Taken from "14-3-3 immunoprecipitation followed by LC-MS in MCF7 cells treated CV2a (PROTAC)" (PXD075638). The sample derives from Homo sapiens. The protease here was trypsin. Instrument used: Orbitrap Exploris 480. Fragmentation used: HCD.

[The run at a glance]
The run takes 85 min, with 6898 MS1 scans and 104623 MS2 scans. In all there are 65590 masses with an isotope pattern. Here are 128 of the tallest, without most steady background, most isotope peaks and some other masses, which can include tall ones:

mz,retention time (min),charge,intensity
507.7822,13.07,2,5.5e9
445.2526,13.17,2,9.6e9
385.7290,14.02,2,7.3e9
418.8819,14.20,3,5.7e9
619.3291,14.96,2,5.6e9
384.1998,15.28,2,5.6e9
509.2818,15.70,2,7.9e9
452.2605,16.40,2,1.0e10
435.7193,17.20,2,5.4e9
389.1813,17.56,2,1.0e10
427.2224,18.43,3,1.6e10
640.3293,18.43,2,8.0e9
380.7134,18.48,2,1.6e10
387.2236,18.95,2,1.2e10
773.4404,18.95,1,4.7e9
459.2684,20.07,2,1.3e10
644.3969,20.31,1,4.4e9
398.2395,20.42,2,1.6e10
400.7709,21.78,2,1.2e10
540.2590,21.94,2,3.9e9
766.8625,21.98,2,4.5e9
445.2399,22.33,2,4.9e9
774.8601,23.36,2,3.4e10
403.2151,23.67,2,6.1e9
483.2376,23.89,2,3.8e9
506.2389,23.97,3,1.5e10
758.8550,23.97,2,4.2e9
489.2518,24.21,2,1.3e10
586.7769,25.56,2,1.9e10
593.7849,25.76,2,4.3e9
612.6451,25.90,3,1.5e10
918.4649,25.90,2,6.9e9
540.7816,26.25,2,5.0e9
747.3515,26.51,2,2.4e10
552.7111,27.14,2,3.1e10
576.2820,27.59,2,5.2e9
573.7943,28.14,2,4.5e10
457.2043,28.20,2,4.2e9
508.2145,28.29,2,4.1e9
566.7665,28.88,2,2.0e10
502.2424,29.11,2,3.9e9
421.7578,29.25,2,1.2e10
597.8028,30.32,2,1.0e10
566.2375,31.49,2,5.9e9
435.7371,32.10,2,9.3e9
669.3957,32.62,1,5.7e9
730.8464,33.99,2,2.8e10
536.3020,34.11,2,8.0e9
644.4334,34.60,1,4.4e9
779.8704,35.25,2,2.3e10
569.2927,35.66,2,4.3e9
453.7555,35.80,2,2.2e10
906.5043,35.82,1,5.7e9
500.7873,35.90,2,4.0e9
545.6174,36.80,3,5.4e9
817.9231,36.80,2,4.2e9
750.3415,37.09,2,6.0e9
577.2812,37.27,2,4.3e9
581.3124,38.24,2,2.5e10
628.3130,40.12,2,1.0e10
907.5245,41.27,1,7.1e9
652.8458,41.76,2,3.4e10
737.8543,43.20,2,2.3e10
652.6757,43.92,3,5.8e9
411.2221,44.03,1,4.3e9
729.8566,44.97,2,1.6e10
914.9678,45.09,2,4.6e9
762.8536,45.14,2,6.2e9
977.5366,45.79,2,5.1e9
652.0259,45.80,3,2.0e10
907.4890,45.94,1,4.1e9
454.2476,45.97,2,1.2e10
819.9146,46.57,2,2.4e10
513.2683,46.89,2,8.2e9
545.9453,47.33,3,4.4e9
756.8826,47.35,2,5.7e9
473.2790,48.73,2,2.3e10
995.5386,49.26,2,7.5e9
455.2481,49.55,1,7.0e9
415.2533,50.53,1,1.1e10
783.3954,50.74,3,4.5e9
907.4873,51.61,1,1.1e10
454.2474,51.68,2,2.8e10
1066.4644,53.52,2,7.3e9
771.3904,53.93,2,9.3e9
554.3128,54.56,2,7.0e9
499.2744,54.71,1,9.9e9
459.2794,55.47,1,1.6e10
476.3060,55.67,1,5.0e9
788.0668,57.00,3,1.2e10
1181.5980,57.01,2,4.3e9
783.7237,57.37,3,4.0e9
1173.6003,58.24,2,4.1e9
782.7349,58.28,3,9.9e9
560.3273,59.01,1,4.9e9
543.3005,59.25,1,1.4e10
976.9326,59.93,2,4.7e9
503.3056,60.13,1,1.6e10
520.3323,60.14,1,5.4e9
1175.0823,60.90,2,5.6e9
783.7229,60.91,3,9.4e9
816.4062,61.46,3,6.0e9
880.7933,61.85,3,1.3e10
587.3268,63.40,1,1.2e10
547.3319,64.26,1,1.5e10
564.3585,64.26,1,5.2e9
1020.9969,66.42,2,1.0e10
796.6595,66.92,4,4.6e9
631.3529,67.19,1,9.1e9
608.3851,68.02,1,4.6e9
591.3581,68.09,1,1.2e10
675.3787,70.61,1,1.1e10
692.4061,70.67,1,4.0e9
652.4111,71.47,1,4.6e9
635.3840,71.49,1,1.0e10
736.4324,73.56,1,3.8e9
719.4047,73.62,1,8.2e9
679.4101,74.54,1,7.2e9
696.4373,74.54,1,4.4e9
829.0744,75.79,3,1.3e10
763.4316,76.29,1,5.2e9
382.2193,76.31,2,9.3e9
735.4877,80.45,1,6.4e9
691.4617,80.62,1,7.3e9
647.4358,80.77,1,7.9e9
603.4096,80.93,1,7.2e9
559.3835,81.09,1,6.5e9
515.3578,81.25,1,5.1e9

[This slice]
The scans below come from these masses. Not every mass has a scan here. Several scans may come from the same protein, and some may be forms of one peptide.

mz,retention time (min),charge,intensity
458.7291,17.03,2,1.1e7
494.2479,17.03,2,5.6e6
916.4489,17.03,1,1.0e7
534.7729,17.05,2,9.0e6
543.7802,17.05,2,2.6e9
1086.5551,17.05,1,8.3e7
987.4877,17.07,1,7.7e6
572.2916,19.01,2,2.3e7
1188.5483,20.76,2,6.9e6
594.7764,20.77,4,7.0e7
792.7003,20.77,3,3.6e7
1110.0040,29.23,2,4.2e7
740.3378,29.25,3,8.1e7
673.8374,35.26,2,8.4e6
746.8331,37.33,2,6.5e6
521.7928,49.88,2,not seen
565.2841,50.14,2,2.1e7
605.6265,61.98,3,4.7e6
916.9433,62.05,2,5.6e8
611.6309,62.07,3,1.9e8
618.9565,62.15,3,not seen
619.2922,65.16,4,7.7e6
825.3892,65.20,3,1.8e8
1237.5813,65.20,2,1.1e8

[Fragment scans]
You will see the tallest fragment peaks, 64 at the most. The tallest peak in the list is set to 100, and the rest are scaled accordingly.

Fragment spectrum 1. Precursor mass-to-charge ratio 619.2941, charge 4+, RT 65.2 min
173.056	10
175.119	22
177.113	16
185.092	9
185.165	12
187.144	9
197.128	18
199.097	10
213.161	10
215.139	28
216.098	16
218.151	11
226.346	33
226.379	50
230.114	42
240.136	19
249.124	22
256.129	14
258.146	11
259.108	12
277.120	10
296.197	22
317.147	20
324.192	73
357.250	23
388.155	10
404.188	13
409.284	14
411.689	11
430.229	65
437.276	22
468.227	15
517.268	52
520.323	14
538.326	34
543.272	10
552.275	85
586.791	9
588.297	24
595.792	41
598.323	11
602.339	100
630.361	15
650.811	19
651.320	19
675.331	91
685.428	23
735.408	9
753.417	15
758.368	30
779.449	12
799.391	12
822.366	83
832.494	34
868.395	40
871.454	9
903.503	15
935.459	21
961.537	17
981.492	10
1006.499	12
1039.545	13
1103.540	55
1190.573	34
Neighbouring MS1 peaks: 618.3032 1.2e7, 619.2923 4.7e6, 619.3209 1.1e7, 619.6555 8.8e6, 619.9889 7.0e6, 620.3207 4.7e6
Top hit: LGQLEEELEEEQSNSELLNDR (90%)
Protein: Myosin-14 (MYH14, Q7Z406)
Fragment assignments:
517.268 → y4
588.297 → y10 2+
175.119 → y1
630.361 → y5
404.188 → y3
799.391 → b7

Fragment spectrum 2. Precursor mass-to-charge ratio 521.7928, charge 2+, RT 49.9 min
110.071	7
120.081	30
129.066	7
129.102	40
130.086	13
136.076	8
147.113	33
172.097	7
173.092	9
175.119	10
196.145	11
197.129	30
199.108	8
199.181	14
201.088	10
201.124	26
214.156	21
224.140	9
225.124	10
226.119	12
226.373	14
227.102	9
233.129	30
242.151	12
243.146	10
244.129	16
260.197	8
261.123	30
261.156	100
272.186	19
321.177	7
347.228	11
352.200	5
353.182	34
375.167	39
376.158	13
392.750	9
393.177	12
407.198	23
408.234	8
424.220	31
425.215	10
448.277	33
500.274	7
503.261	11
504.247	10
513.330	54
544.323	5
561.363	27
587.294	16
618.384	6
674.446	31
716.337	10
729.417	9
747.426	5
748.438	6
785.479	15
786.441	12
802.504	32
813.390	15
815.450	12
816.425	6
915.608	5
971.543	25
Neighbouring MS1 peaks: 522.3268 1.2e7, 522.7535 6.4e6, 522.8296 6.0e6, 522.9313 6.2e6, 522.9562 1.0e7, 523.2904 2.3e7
Top hit: AELE[-18.0106]ALLSSK (20%); alternatively AE[-18.0106]LEALLSSK (15%)
The site of the modification is ambiguous.
Protein: Myosin-14 (MYH14, Q7Z406), if the peptide is right
Fragment assignments (first sequence):
129.102 → y1-H2O
147.113 → y1
971.543 → y9
407.198 → b4-H2O
130.086 → y1-NH3
201.088 → b2
729.417 → y7
173.092 → a2
321.177 → y3
618.384 → y6

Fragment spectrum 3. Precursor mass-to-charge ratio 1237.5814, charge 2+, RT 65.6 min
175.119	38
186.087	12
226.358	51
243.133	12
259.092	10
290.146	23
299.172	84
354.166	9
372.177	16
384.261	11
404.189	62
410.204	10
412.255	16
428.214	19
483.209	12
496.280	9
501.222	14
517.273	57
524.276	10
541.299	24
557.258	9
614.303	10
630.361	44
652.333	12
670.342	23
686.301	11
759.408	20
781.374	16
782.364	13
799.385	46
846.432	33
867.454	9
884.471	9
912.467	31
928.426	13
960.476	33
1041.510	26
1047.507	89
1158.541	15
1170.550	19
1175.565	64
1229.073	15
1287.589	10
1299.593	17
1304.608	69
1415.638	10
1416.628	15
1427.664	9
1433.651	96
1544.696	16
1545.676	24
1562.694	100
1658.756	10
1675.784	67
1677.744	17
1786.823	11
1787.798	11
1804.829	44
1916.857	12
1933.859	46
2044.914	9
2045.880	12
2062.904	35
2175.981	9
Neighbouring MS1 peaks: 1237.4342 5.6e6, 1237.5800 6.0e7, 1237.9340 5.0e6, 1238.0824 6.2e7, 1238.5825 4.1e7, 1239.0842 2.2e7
Same neutral mass as scan 1, in a different charge state and at about the same time. Shared peaks include that scan's b7, y1, y3, y4 and y5.
Top hit: LGQLEEELEEEQSNSELLNDR (99%)
Protein: Myosin-14 (MYH14, Q7Z406)
Fragment assignments:
1562.694 → y13
1433.651 → y12
1047.507 → y9
299.172 → b3
1304.608 → y11
1675.784 → y14
1175.565 → y10
404.189 → y3
517.273 → y4
1933.859 → y16
799.385 → b7
1804.829 → y15
630.361 → y5
175.119 → y1
2062.904 → y17
960.476 → y8
846.432 → y7
912.467 → b8
1041.510 → b9
1545.676 → y13-NH3
541.299 → b5
290.146 → y2
670.342 → b6
428.214 → int(GQLE)
1170.550 → b10
1299.593 → b11
1544.696 → y13-H2O
372.177 → int(LEE)
412.255 → b4
781.374 → b7-H2O
1158.541 → y10-NH3
1416.628 → y12-NH3
1229.073 → precursor-NH3 2+
501.222 → int(LEEE)
782.364 → b7-NH3
186.087 → int(GQ)
243.133 → int(LE)
2045.880 → y17-NH3
652.333 → b6-H2O
1787.798 → y15-NH3
384.261 → a4
1786.823 → y15-H2O
1415.638 → y12-H2O
524.276 → b5-NH3
1658.756 → y14-NH3
259.092 → int(EE)
1287.589 → y11-NH3
2175.981 → y18
354.166 → int(LEE-H2O)
1427.664 → b12
884.471 → a8

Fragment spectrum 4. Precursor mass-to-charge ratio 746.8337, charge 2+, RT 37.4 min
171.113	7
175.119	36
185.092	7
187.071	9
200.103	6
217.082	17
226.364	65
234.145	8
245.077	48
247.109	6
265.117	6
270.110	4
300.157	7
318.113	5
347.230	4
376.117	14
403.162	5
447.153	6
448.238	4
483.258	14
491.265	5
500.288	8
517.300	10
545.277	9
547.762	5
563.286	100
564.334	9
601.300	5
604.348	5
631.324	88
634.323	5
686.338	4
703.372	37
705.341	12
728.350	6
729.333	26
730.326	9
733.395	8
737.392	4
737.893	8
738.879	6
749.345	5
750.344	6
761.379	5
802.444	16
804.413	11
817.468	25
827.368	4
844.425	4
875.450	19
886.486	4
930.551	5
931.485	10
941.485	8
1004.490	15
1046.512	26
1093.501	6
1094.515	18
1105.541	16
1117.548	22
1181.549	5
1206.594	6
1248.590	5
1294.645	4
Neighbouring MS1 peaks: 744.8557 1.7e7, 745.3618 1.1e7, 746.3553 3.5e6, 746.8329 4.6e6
Top hit: DEMADEVANGNLSK (99%)
Protein: Myosin-14 (MYH14, Q7Z406)
Fragment assignments:
245.077 → b2
703.372 → y7
1046.512 → y10
1117.548 → y11
217.082 → a2
802.444 → y8
376.117 → b3
931.485 → y9
234.145 → y2
500.288 → y5-H2O
300.157 → int(EVA)
447.153 → b4
318.113 → int(MAD)
1248.590 → y12
347.230 → y3
Further peaks fit a co-eluting peptide: GETTTEAVDAATAEK, 2+, precursor 747.35. Ions: b2 187.071, y4 448.238, y7 705.341, y8 804.413, y9 875.450, y10 1004.490, y11 1105.541, y12 1206.594

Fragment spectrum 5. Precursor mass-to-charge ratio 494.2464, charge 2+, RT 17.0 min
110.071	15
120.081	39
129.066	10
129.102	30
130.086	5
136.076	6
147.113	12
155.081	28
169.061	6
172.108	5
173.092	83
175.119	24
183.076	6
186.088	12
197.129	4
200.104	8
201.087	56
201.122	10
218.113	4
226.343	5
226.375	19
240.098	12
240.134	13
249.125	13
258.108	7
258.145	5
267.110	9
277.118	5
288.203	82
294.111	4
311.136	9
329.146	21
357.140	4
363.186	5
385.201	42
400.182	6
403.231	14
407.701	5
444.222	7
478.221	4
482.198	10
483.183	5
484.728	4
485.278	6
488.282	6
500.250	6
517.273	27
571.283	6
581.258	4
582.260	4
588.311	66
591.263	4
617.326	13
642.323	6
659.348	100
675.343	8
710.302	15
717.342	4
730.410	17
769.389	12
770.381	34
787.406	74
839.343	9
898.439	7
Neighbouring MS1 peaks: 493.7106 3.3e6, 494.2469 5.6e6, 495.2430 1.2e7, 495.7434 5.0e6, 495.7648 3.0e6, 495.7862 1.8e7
Top hit: AEQAANDLR (99%)
Protein: Myosin-14 (MYH14, Q7Z406)
Fragment assignments:
659.348 → y6
173.092 → a2
288.203 → y2
787.406 → y7
588.311 → y5
201.087 → b2
385.201 → y7-H2O 2+
770.381 → y7-NH3
517.273 → y4
175.119 → y1
329.146 → b3
403.231 → y3
186.088 → int(AN)
240.098 → int(EQ-H2O)
769.389 → y7-H2O
311.136 → b3-H2O
200.104 → int(QA)
898.439 → y8-H2O
258.108 → int(EQ)
183.076 → b2-H2O
642.323 → y6-NH3
400.182 → b4
571.283 → y5-NH3
500.250 → y4-NH3
172.108 → int(QA-CO)

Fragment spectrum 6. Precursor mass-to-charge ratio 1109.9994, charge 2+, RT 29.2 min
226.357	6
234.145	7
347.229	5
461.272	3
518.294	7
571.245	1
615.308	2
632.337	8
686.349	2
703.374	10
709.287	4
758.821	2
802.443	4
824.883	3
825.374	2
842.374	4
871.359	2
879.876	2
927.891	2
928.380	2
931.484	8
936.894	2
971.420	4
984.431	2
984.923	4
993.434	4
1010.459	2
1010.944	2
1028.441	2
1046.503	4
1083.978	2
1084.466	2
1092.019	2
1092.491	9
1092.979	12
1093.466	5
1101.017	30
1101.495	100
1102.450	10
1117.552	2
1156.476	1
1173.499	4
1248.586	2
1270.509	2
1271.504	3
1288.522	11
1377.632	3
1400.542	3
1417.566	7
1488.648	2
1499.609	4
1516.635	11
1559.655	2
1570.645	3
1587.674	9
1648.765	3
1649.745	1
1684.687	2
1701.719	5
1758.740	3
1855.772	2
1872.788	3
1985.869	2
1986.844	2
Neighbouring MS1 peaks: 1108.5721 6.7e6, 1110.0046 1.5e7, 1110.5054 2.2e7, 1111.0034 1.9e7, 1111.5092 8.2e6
Against scan 4, this peptide measures about 726.33 Da heavier. Shared peaks include scan 4's y2, y3, y7, y8, y9, y11 and y12. Shifted by that mass: that scan's b2 to 971.420 (b8 here), b3 to 1102.450 (b9 here), b4 to 1173.499 (b10 here).
Top hit: QAQQDRDEMADEVANGNLSK (99%)
Protein: Myosin-14 (MYH14, Q7Z406)
Fragment assignments:
1101.495 → precursor-NH3 2+
1516.635 → b13
1288.522 → b11
703.374 → y7
1102.450 → b9
1587.674 → b14
931.484 → y9
632.337 → y6
518.294 → y5
234.145 → y2
1417.566 → b12
1701.719 → b15
347.229 → y3
1499.609 → b13-NH3
709.287 → b12 2+
842.374 → b7
802.443 → y8
993.434 → b18 2+
1173.499 → b10
984.923 → b18-NH3 2+
971.420 → b8
1570.645 → b14-NH3
1271.504 → b11-NH3
1400.542 → b12-NH3
824.883 → y15 2+
1648.765 → y15
461.272 → y4
1377.632 → y13
1758.740 → b16
1872.788 → b17
1684.687 → b15-NH3
1248.586 → y12
1117.552 → y11
936.894 → b17 2+
686.349 → y7-NH3
1985.869 → b18
615.308 → y6-NH3
758.821 → b13 2+
1010.459 → y18 2+
1488.648 → a13
1028.441 → b19-NH3 2+
879.876 → b16 2+
928.380 → b17-NH3 2+
927.891 → b17-H2O 2+
984.431 → b18-H2O 2+
1270.509 → b11-H2O
871.359 → b16-NH3 2+
571.245 → b5
1156.476 → b10-NH3

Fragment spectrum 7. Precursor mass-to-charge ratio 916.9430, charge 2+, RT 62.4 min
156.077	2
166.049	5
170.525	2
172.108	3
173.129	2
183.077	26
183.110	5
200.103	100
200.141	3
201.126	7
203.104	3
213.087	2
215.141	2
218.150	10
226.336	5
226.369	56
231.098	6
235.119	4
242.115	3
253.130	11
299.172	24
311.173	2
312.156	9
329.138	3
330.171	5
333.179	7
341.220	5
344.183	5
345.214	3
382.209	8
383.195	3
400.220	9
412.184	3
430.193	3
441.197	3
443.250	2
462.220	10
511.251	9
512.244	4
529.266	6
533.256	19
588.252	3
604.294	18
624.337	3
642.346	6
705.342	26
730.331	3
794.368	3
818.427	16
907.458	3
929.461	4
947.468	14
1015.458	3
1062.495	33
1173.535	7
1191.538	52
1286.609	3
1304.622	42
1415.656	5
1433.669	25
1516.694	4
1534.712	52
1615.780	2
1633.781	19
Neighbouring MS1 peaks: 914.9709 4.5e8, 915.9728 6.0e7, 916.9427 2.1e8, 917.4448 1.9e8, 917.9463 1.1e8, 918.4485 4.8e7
Top hit: AQVTELEDELTAAEDAK (99%)
Protein: Myosin-14 (MYH14, Q7Z406)
Fragment assignments:
200.103 → b2
1191.538 → y11
1534.712 → y14
1304.622 → y12
1062.495 → y10
705.342 → y7
183.077 → b2-NH3
1433.669 → y13
299.172 → b3
1633.781 → y15
533.256 → y5
604.294 → y6
818.427 → y8
947.468 → y9
462.220 → y4
218.150 → y2
400.220 → b4
511.251 → b5-H2O
382.209 → b4-H2O
1173.535 → y11-H2O
201.126 → y2-NH3
333.179 → y3
231.098 → int(TE)
529.266 → b5
642.346 → b6
1415.656 → y13-H2O
344.183 → int(TEL)
1516.694 → y14-H2O
929.461 → y9-H2O
203.104 → int(TE-CO)
200.141 → y2-H2O
624.337 → b6-H2O
383.195 → b4-NH3
172.108 → a2
1286.609 → y12-H2O
1015.458 → b9
213.087 → int(TE-H2O)
1615.780 → y15-H2O
443.250 → int(VTEL)
215.141 → int(LT)

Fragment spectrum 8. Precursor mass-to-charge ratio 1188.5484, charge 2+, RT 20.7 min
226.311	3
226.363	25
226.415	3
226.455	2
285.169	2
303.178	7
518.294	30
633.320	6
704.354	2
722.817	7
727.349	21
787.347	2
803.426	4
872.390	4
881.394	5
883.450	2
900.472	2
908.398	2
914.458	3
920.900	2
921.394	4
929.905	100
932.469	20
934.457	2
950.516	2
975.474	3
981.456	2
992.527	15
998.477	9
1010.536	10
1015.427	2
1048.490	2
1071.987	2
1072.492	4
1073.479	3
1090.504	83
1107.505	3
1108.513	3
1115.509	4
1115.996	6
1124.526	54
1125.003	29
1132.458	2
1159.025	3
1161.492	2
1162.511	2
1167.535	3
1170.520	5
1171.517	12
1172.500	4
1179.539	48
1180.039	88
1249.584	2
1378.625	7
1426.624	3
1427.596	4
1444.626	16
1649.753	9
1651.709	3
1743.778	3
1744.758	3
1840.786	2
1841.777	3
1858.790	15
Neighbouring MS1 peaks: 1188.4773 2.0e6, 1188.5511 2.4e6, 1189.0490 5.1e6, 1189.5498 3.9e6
Relative to scan 6, the neutral mass is about 157.10 Da heavier. The peaks in common include that scan's y5. Shifted by that mass, divided by the ion's charge: that scan's b15 to 1858.790 (b16 here), b17 2+ to 1015.427 (b18 2+ here), b18 2+ to 1071.987 (b19 2+ here).
Top hit: RQAQQDRDEMADEVAN[+0.9840]GNLSK (99%)
Protein: Myosin-14 (MYH14, Q7Z406)
Fragment assignments:
929.905 → b16 2+
1180.039 → precursor-NH3 2+
1179.539 → precursor-H2O 2+
518.294 → y5
727.349 → b6
932.469 → y9
1444.626 → b12
1858.790 → b16
1649.753 → y15
998.477 → b8
722.817 → b12 2+
1378.625 → y13
633.320 → y6
872.390 → b15 2+
921.394 → b16-NH3 2+
1427.596 → b12-NH3
1115.509 → b20 2+
803.426 → y8
1841.777 → b16-NH3
1426.624 → b12-H2O
1743.778 → b15
914.458 → y9-H2O
1249.584 → y12
704.354 → y7
981.456 → b8-NH3
1840.786 → b16-H2O
285.169 → b2
787.347 → b13 2+
920.900 → b16-H2O 2+
1015.427 → b18 2+
883.450 → b7
1071.987 → b19 2+

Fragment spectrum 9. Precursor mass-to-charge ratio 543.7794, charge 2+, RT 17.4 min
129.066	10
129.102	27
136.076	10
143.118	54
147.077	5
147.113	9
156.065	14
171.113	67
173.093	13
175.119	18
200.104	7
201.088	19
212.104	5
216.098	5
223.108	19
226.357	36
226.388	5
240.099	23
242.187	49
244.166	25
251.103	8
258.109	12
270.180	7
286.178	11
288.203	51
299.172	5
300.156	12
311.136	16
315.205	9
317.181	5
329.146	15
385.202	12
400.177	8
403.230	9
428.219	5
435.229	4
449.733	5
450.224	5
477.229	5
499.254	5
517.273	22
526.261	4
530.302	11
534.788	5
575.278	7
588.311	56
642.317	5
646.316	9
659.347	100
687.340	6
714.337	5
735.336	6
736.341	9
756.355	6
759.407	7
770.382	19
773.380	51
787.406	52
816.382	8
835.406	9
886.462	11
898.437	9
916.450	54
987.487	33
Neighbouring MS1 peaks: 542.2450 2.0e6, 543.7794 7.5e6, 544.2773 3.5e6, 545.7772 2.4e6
Relative to scan 5, the neutral mass is about 99.07 Da heavier. The two peak together, so the shorter may have broken off the longer in the ion source. Recurring here: scan 5's y1, y2, y3, y4, y5, y6 and y7. Moved by the same mass: that scan's b2 to 300.156 (b3 here), b3 to 428.219 (b4 here), b4 to 499.254 (b5 here).
Top hit: VAEQAANDLR (99%)
Protein: Myosin-14 (MYH14, Q7Z406)
Fragment assignments:
659.347 → y6
171.113 → b2
588.311 → y5
916.450 → y8
143.118 → a2
787.406 → y7
288.203 → y2
987.487 → y9
240.099 → int(EQ-H2O)
517.273 → y4
201.088 → int(AE)
770.382 → y7-NH3
175.119 → y1
311.136 → int(AEQ-H2O)
329.146 → int(AEQ)
173.093 → int(AE-CO)
258.109 → int(EQ)
385.202 → y7-H2O 2+
300.156 → b3
898.437 → y8-H2O
403.230 → y3
200.104 → int(QA)
499.254 → b5
428.219 → b4
642.317 → y6-NH3

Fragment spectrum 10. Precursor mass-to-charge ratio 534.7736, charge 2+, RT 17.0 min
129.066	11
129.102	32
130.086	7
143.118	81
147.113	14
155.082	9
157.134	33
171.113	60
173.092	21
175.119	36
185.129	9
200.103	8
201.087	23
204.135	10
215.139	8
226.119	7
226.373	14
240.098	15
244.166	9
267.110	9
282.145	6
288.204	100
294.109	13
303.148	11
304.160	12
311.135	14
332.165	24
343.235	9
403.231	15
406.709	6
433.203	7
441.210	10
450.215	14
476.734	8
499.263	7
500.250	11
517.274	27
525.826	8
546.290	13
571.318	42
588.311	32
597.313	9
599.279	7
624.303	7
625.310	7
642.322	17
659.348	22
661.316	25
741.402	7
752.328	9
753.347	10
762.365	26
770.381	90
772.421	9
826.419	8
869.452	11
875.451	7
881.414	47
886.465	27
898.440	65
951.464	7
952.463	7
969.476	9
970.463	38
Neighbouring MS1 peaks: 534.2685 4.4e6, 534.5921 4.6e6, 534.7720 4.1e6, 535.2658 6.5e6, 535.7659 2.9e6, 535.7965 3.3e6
Compared with scan 9, this peptide measures about 18.01 Da lighter. Shared peaks include scan 9's b2, y1, y2, y3, y4, y5 and y6. Shifted by that mass: scan 9's b3 to 282.145, y8 to 898.440, y9 to 969.476.
Top hit: VAE[-18.0106]QAANDLR (90%)
Protein: Myosin-14 (MYH14, Q7Z406)
Fragment assignments:
288.204 → y2
770.381 → y7-NH3
143.118 → a2
898.440 → y8
171.113 → b2
881.414 → y8-NH3
175.119 → y1
588.311 → y5
517.274 → y4
659.348 → y6
642.322 → y6-NH3
240.098 → int(E[-18.0106]Q)
403.231 → y3
311.135 → int(AE[-18.0106]Q)
500.250 → y4-NH3
441.210 → y8-NH3 2+
969.476 → y9
200.103 → int(QA)
476.734 → y9-NH3 2+
499.263 → y4-H2O
952.463 → y9-H2O isotope
951.464 → y9-H2O
282.145 → b3

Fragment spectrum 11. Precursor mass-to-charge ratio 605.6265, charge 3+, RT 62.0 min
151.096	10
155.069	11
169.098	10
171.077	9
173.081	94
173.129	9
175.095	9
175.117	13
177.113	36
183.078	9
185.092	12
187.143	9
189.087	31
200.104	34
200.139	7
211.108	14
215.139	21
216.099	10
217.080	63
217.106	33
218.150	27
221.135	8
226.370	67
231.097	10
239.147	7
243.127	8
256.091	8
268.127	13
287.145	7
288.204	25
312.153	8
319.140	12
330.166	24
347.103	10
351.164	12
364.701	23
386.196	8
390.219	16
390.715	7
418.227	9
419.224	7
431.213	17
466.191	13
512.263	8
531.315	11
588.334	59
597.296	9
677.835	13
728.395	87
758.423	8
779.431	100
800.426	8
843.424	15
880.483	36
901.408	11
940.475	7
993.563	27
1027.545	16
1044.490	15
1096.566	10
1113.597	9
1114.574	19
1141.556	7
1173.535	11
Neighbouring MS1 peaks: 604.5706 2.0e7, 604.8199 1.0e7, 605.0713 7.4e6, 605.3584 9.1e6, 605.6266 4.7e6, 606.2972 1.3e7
Top hit: AQVTELEDELT[-18.0106]AAEDAK (15%); alternatively AQVTELEDELTAAED[-18.0106]AK (10%); alternatively AQVTELEDELTAAE[-18.0106]DAK (10%)
The site of the modification is ambiguous.
Protein: Myosin-14 (MYH14, Q7Z406), if the peptide is right
Fragment assignments (first sequence):
200.104 → b2
218.150 → y2
1044.490 → y10
1173.535 → y11
183.078 → b2-NH3
800.426 → y8
200.139 → y2-H2O

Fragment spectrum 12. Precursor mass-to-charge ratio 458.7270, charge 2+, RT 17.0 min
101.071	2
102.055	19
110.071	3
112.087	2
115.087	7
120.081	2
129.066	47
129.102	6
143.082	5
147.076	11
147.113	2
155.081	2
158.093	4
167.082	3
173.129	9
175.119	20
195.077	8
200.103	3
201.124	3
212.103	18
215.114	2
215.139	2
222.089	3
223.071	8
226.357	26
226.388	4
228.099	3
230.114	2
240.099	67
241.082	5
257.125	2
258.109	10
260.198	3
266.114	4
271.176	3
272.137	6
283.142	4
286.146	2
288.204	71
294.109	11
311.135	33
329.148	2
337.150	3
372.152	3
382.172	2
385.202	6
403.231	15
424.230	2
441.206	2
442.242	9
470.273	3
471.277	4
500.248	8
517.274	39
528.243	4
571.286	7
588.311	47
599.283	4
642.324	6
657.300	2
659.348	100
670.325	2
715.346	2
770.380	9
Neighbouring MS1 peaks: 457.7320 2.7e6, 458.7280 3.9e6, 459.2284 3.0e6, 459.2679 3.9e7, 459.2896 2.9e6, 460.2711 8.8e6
Compared with scan 5, the neutral mass is about 71.04 Da lighter. The two peak together, so the shorter may have broken off the longer in the ion source. Shared peaks include that scan's y1, y2, y3, y4, y5 and y6. Moved by the same mass: scan 5's b3 to 258.109 (b2 here), b4 to 329.148 (b3 here).
Top hit: EQAANDLR (99%)
Protein: Myosin-14 (MYH14, Q7Z406)
Fragment assignments:
659.348 → y6
288.204 → y2
240.099 → b2-H2O
588.311 → y5
517.274 → y4
311.135 → b3-H2O
175.119 → y1
102.055 → a1
403.231 → y3
258.109 → b2
770.380 → y7-NH3
500.248 → y4-NH3
571.286 → y5-NH3
115.087 → int(AA-CO)
385.202 → y7-H2O 2+
642.324 → y6-NH3
241.082 → b2-NH3
143.082 → int(AA)
158.093 → y1-NH3
372.152 → int(AAND)
271.176 → y2-NH3
200.103 → int(QA)
329.148 → b3
230.114 → a2
286.146 → y5-NH3 2+
382.172 → b4-H2O
101.071 → immonium Q
112.087 → immonium R-NH3
257.125 → int(AAN)

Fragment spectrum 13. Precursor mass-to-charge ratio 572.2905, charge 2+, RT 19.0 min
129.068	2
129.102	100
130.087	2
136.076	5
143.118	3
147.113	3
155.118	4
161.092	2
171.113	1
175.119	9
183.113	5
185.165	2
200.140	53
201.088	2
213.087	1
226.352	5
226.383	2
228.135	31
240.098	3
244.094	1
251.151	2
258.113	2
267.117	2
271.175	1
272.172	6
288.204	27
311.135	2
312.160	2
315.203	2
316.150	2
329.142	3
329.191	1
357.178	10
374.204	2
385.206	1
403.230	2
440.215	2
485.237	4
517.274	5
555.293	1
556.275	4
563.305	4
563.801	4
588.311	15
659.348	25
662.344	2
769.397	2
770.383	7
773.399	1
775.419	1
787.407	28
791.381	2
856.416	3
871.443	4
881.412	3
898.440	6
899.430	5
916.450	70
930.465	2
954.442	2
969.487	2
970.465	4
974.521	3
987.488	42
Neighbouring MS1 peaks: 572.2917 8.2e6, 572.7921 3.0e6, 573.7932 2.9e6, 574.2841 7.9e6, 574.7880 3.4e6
Relative to scan 9, the neutral mass is about 57.02 Da heavier. Shared peaks include that scan's y2, y3, y4, y5, y6, y7, y8 and y9. Shifted by that mass: that scan's b2 to 228.135, b3 to 357.178, b4 to 485.237, b5 to 556.275.
Top hit: [+57.0215]-VAEQAANDLR (80%)
Protein: Myosin-14 (MYH14, Q7Z406), if the peptide is right
Fragment assignments:
129.102 → a1
916.450 → y8
200.140 → a2
987.488 → y9
228.135 → b2
787.407 → y7
288.204 → y2
659.348 → y6
588.311 → y5
357.178 → b3
175.119 → y1
770.383 → y7-NH3
898.440 → y8-H2O
899.430 → y8-NH3
517.274 → y4
485.237 → b4
970.465 → y9-NH3
556.275 → b5
201.088 → int(AE)
769.397 → y7-H2O
403.230 → y3
385.206 → y7-H2O 2+
271.175 → y2-NH3

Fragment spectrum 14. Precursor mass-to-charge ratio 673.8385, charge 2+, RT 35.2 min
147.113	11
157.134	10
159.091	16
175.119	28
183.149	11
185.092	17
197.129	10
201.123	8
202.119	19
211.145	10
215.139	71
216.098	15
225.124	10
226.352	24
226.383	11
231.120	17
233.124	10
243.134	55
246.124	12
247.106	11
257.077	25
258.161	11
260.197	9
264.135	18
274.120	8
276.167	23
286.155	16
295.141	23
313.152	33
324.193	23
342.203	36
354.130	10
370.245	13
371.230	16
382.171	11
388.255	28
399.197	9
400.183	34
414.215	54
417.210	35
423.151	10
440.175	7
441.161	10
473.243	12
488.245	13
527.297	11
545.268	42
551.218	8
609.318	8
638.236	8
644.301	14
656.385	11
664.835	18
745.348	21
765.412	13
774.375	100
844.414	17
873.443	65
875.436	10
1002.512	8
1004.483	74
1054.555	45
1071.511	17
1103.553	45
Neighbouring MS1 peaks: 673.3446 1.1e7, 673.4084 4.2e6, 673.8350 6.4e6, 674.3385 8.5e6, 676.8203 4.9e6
Top hit: EIVMVTQGPSER with an M+1 precursor (85%)
Fragment assignments:
774.375 → y7
1004.483 → y9
215.139 → a2
873.443 → y8
243.134 → b2
1103.553 → y10
545.268 → y5
342.203 → b3
175.119 → y1
324.193 → b3-H2O
664.835 → precursor-NH3 2+
185.092 → int(PS)
286.155 → y2-H2O
488.245 → y4
473.243 → b4
225.124 → b2-H2O
201.123 → int(VT)

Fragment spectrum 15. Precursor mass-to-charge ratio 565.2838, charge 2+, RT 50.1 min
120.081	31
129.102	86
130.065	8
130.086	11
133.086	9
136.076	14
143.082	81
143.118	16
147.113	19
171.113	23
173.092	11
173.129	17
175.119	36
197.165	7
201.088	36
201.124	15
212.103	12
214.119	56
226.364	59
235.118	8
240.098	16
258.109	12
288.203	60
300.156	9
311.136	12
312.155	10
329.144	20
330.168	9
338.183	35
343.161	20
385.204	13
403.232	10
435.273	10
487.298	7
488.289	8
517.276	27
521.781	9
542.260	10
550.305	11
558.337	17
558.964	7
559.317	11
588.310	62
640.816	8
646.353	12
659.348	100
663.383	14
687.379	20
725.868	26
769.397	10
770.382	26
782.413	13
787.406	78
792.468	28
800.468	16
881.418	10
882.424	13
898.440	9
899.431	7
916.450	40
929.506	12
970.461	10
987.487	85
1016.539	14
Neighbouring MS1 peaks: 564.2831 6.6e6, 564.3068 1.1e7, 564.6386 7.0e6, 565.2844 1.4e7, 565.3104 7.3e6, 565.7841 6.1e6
Compared with scan 9, the neutral mass is about 43.01 Da heavier. Shared peaks include that scan's y2, y3, y4, y5, y6, y7, y8 and y9. Moved by the same mass: scan 9's b2 to 214.119, b3 to 343.161, b5 to 542.260.
Top hit: [+43.0058]-VAEQAANDLR (85%)
Protein: Myosin-14 (MYH14, Q7Z406)
Fragment assignments:
659.348 → y6
987.487 → y9
143.082 → b1
787.406 → y7
588.310 → y5
288.203 → y2
214.119 → b2
916.450 → y8
201.088 → int(AE)
175.119 → y1
517.276 → y4
770.382 → y7-NH3
329.144 → int(AEQ)
343.161 → b3
240.098 → int(EQ-H2O)
385.204 → y7-H2O 2+
258.109 → int(EQ)
311.136 → int(AEQ-H2O)
173.092 → int(AE-CO)
769.397 → y7-H2O
403.232 → y3
542.260 → b5
970.461 → y9-NH3
898.440 → y8-H2O
899.431 → y8-NH3

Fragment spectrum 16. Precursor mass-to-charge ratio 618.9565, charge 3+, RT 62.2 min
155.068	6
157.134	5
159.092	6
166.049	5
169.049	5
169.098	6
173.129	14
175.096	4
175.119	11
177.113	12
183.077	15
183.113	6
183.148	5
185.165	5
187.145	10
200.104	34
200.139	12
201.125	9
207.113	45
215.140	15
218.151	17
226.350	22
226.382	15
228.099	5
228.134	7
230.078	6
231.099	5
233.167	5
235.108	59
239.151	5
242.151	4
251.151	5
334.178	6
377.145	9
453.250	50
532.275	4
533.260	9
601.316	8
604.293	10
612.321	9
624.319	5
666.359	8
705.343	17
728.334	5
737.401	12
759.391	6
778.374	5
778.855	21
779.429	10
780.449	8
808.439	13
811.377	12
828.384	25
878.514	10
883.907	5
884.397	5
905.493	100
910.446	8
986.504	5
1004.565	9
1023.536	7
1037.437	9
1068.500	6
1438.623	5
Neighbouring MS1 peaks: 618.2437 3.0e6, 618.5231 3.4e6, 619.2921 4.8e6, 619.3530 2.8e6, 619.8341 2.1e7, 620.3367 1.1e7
Against scan 7, the neutral mass is about 21.98 Da heavier. Recurring here: that scan's b2, y2, y5, y6 and y7. Shifted by that mass: scan 7's b9 to 1037.437.
Top hit: AQVTELEDELTAAEDAK with a sodium ion in place of a proton (+21.982 Da) (unlocalised) (90%)
Protein: Myosin-14 (MYH14, Q7Z406)
Fragment assignments:
200.104 → b2
828.384 → y15 2+
778.855 → y14 2+
218.151 → y2
705.343 → y7
183.077 → b2-NH3
200.139 → y2-H2O
604.293 → y6
1037.437 → b9
533.260 → y5
201.125 → y2-NH3
728.334 → y13 2+
1438.623 → y13-NH3
883.907 → y16-NH3 2+

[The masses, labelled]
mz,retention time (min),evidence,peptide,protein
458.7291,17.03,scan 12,EQAANDLR,MYH14
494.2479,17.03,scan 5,AEQAANDLR,MYH14
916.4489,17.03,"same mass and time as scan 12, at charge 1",EQAANDLR,MYH14
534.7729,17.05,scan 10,VAE[-18.0106]QAANDLR,MYH14
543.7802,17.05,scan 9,VAEQAANDLR,MYH14
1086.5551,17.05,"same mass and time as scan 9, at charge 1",VAEQAANDLR,MYH14
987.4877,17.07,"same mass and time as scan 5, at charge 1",AEQAANDLR,MYH14
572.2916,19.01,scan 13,[+57.0215]-VAEQAANDLR (uncertain),"MYH14, if the peptide is right"
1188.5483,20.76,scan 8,RQAQQDRDEMADEVAN[+0.9840]GNLSK,MYH14
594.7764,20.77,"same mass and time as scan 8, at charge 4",RQAQQDRDEMADEVAN[+0.9840]GNLSK,MYH14
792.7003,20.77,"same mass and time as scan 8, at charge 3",RQAQQDRDEMADEVAN[+0.9840]GNLSK,MYH14
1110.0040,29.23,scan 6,QAQQDRDEMADEVANGNLSK,MYH14
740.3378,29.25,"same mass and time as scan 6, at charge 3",QAQQDRDEMADEVANGNLSK,MYH14
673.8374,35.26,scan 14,EIVMVTQGPSER with an M+1 precursor,-
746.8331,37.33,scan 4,DEMADEVANGNLSK,MYH14
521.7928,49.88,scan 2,AELE[-18.0106]ALLSSK (only a guess),"MYH14, if the peptide is right"
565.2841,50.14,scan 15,[+43.0058]-VAEQAANDLR,MYH14
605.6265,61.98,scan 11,AQVTELEDELT[-18.0106]AAEDAK (only a guess),"MYH14, if the peptide is right"
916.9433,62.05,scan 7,AQVTELEDELTAAEDAK,MYH14
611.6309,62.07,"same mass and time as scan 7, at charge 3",AQVTELEDELTAAEDAK,MYH14
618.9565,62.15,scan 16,AQVTELEDELTAAEDAK with a sodium ion in place of a proton (+21.982 Da); the site is not settled,MYH14
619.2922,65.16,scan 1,LGQLEEELEEEQSNSELLNDR,MYH14
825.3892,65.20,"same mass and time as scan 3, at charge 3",LGQLEEELEEEQSNSELLNDR,MYH14
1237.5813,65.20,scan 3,LGQLEEELEEEQSNSELLNDR,MYH14

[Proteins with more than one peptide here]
- Scans 1, 3, 4, 5, 6, 7, 8, 9, 10, 12, 15 and 16: 8 peptides of Myosin-14 (MYH14, Q7Z406). These scans cover residues 1553-1579, 1721-1741 and 1755-1775 of its 1995 residues. Scans 2, 11 and 13 may belong here too.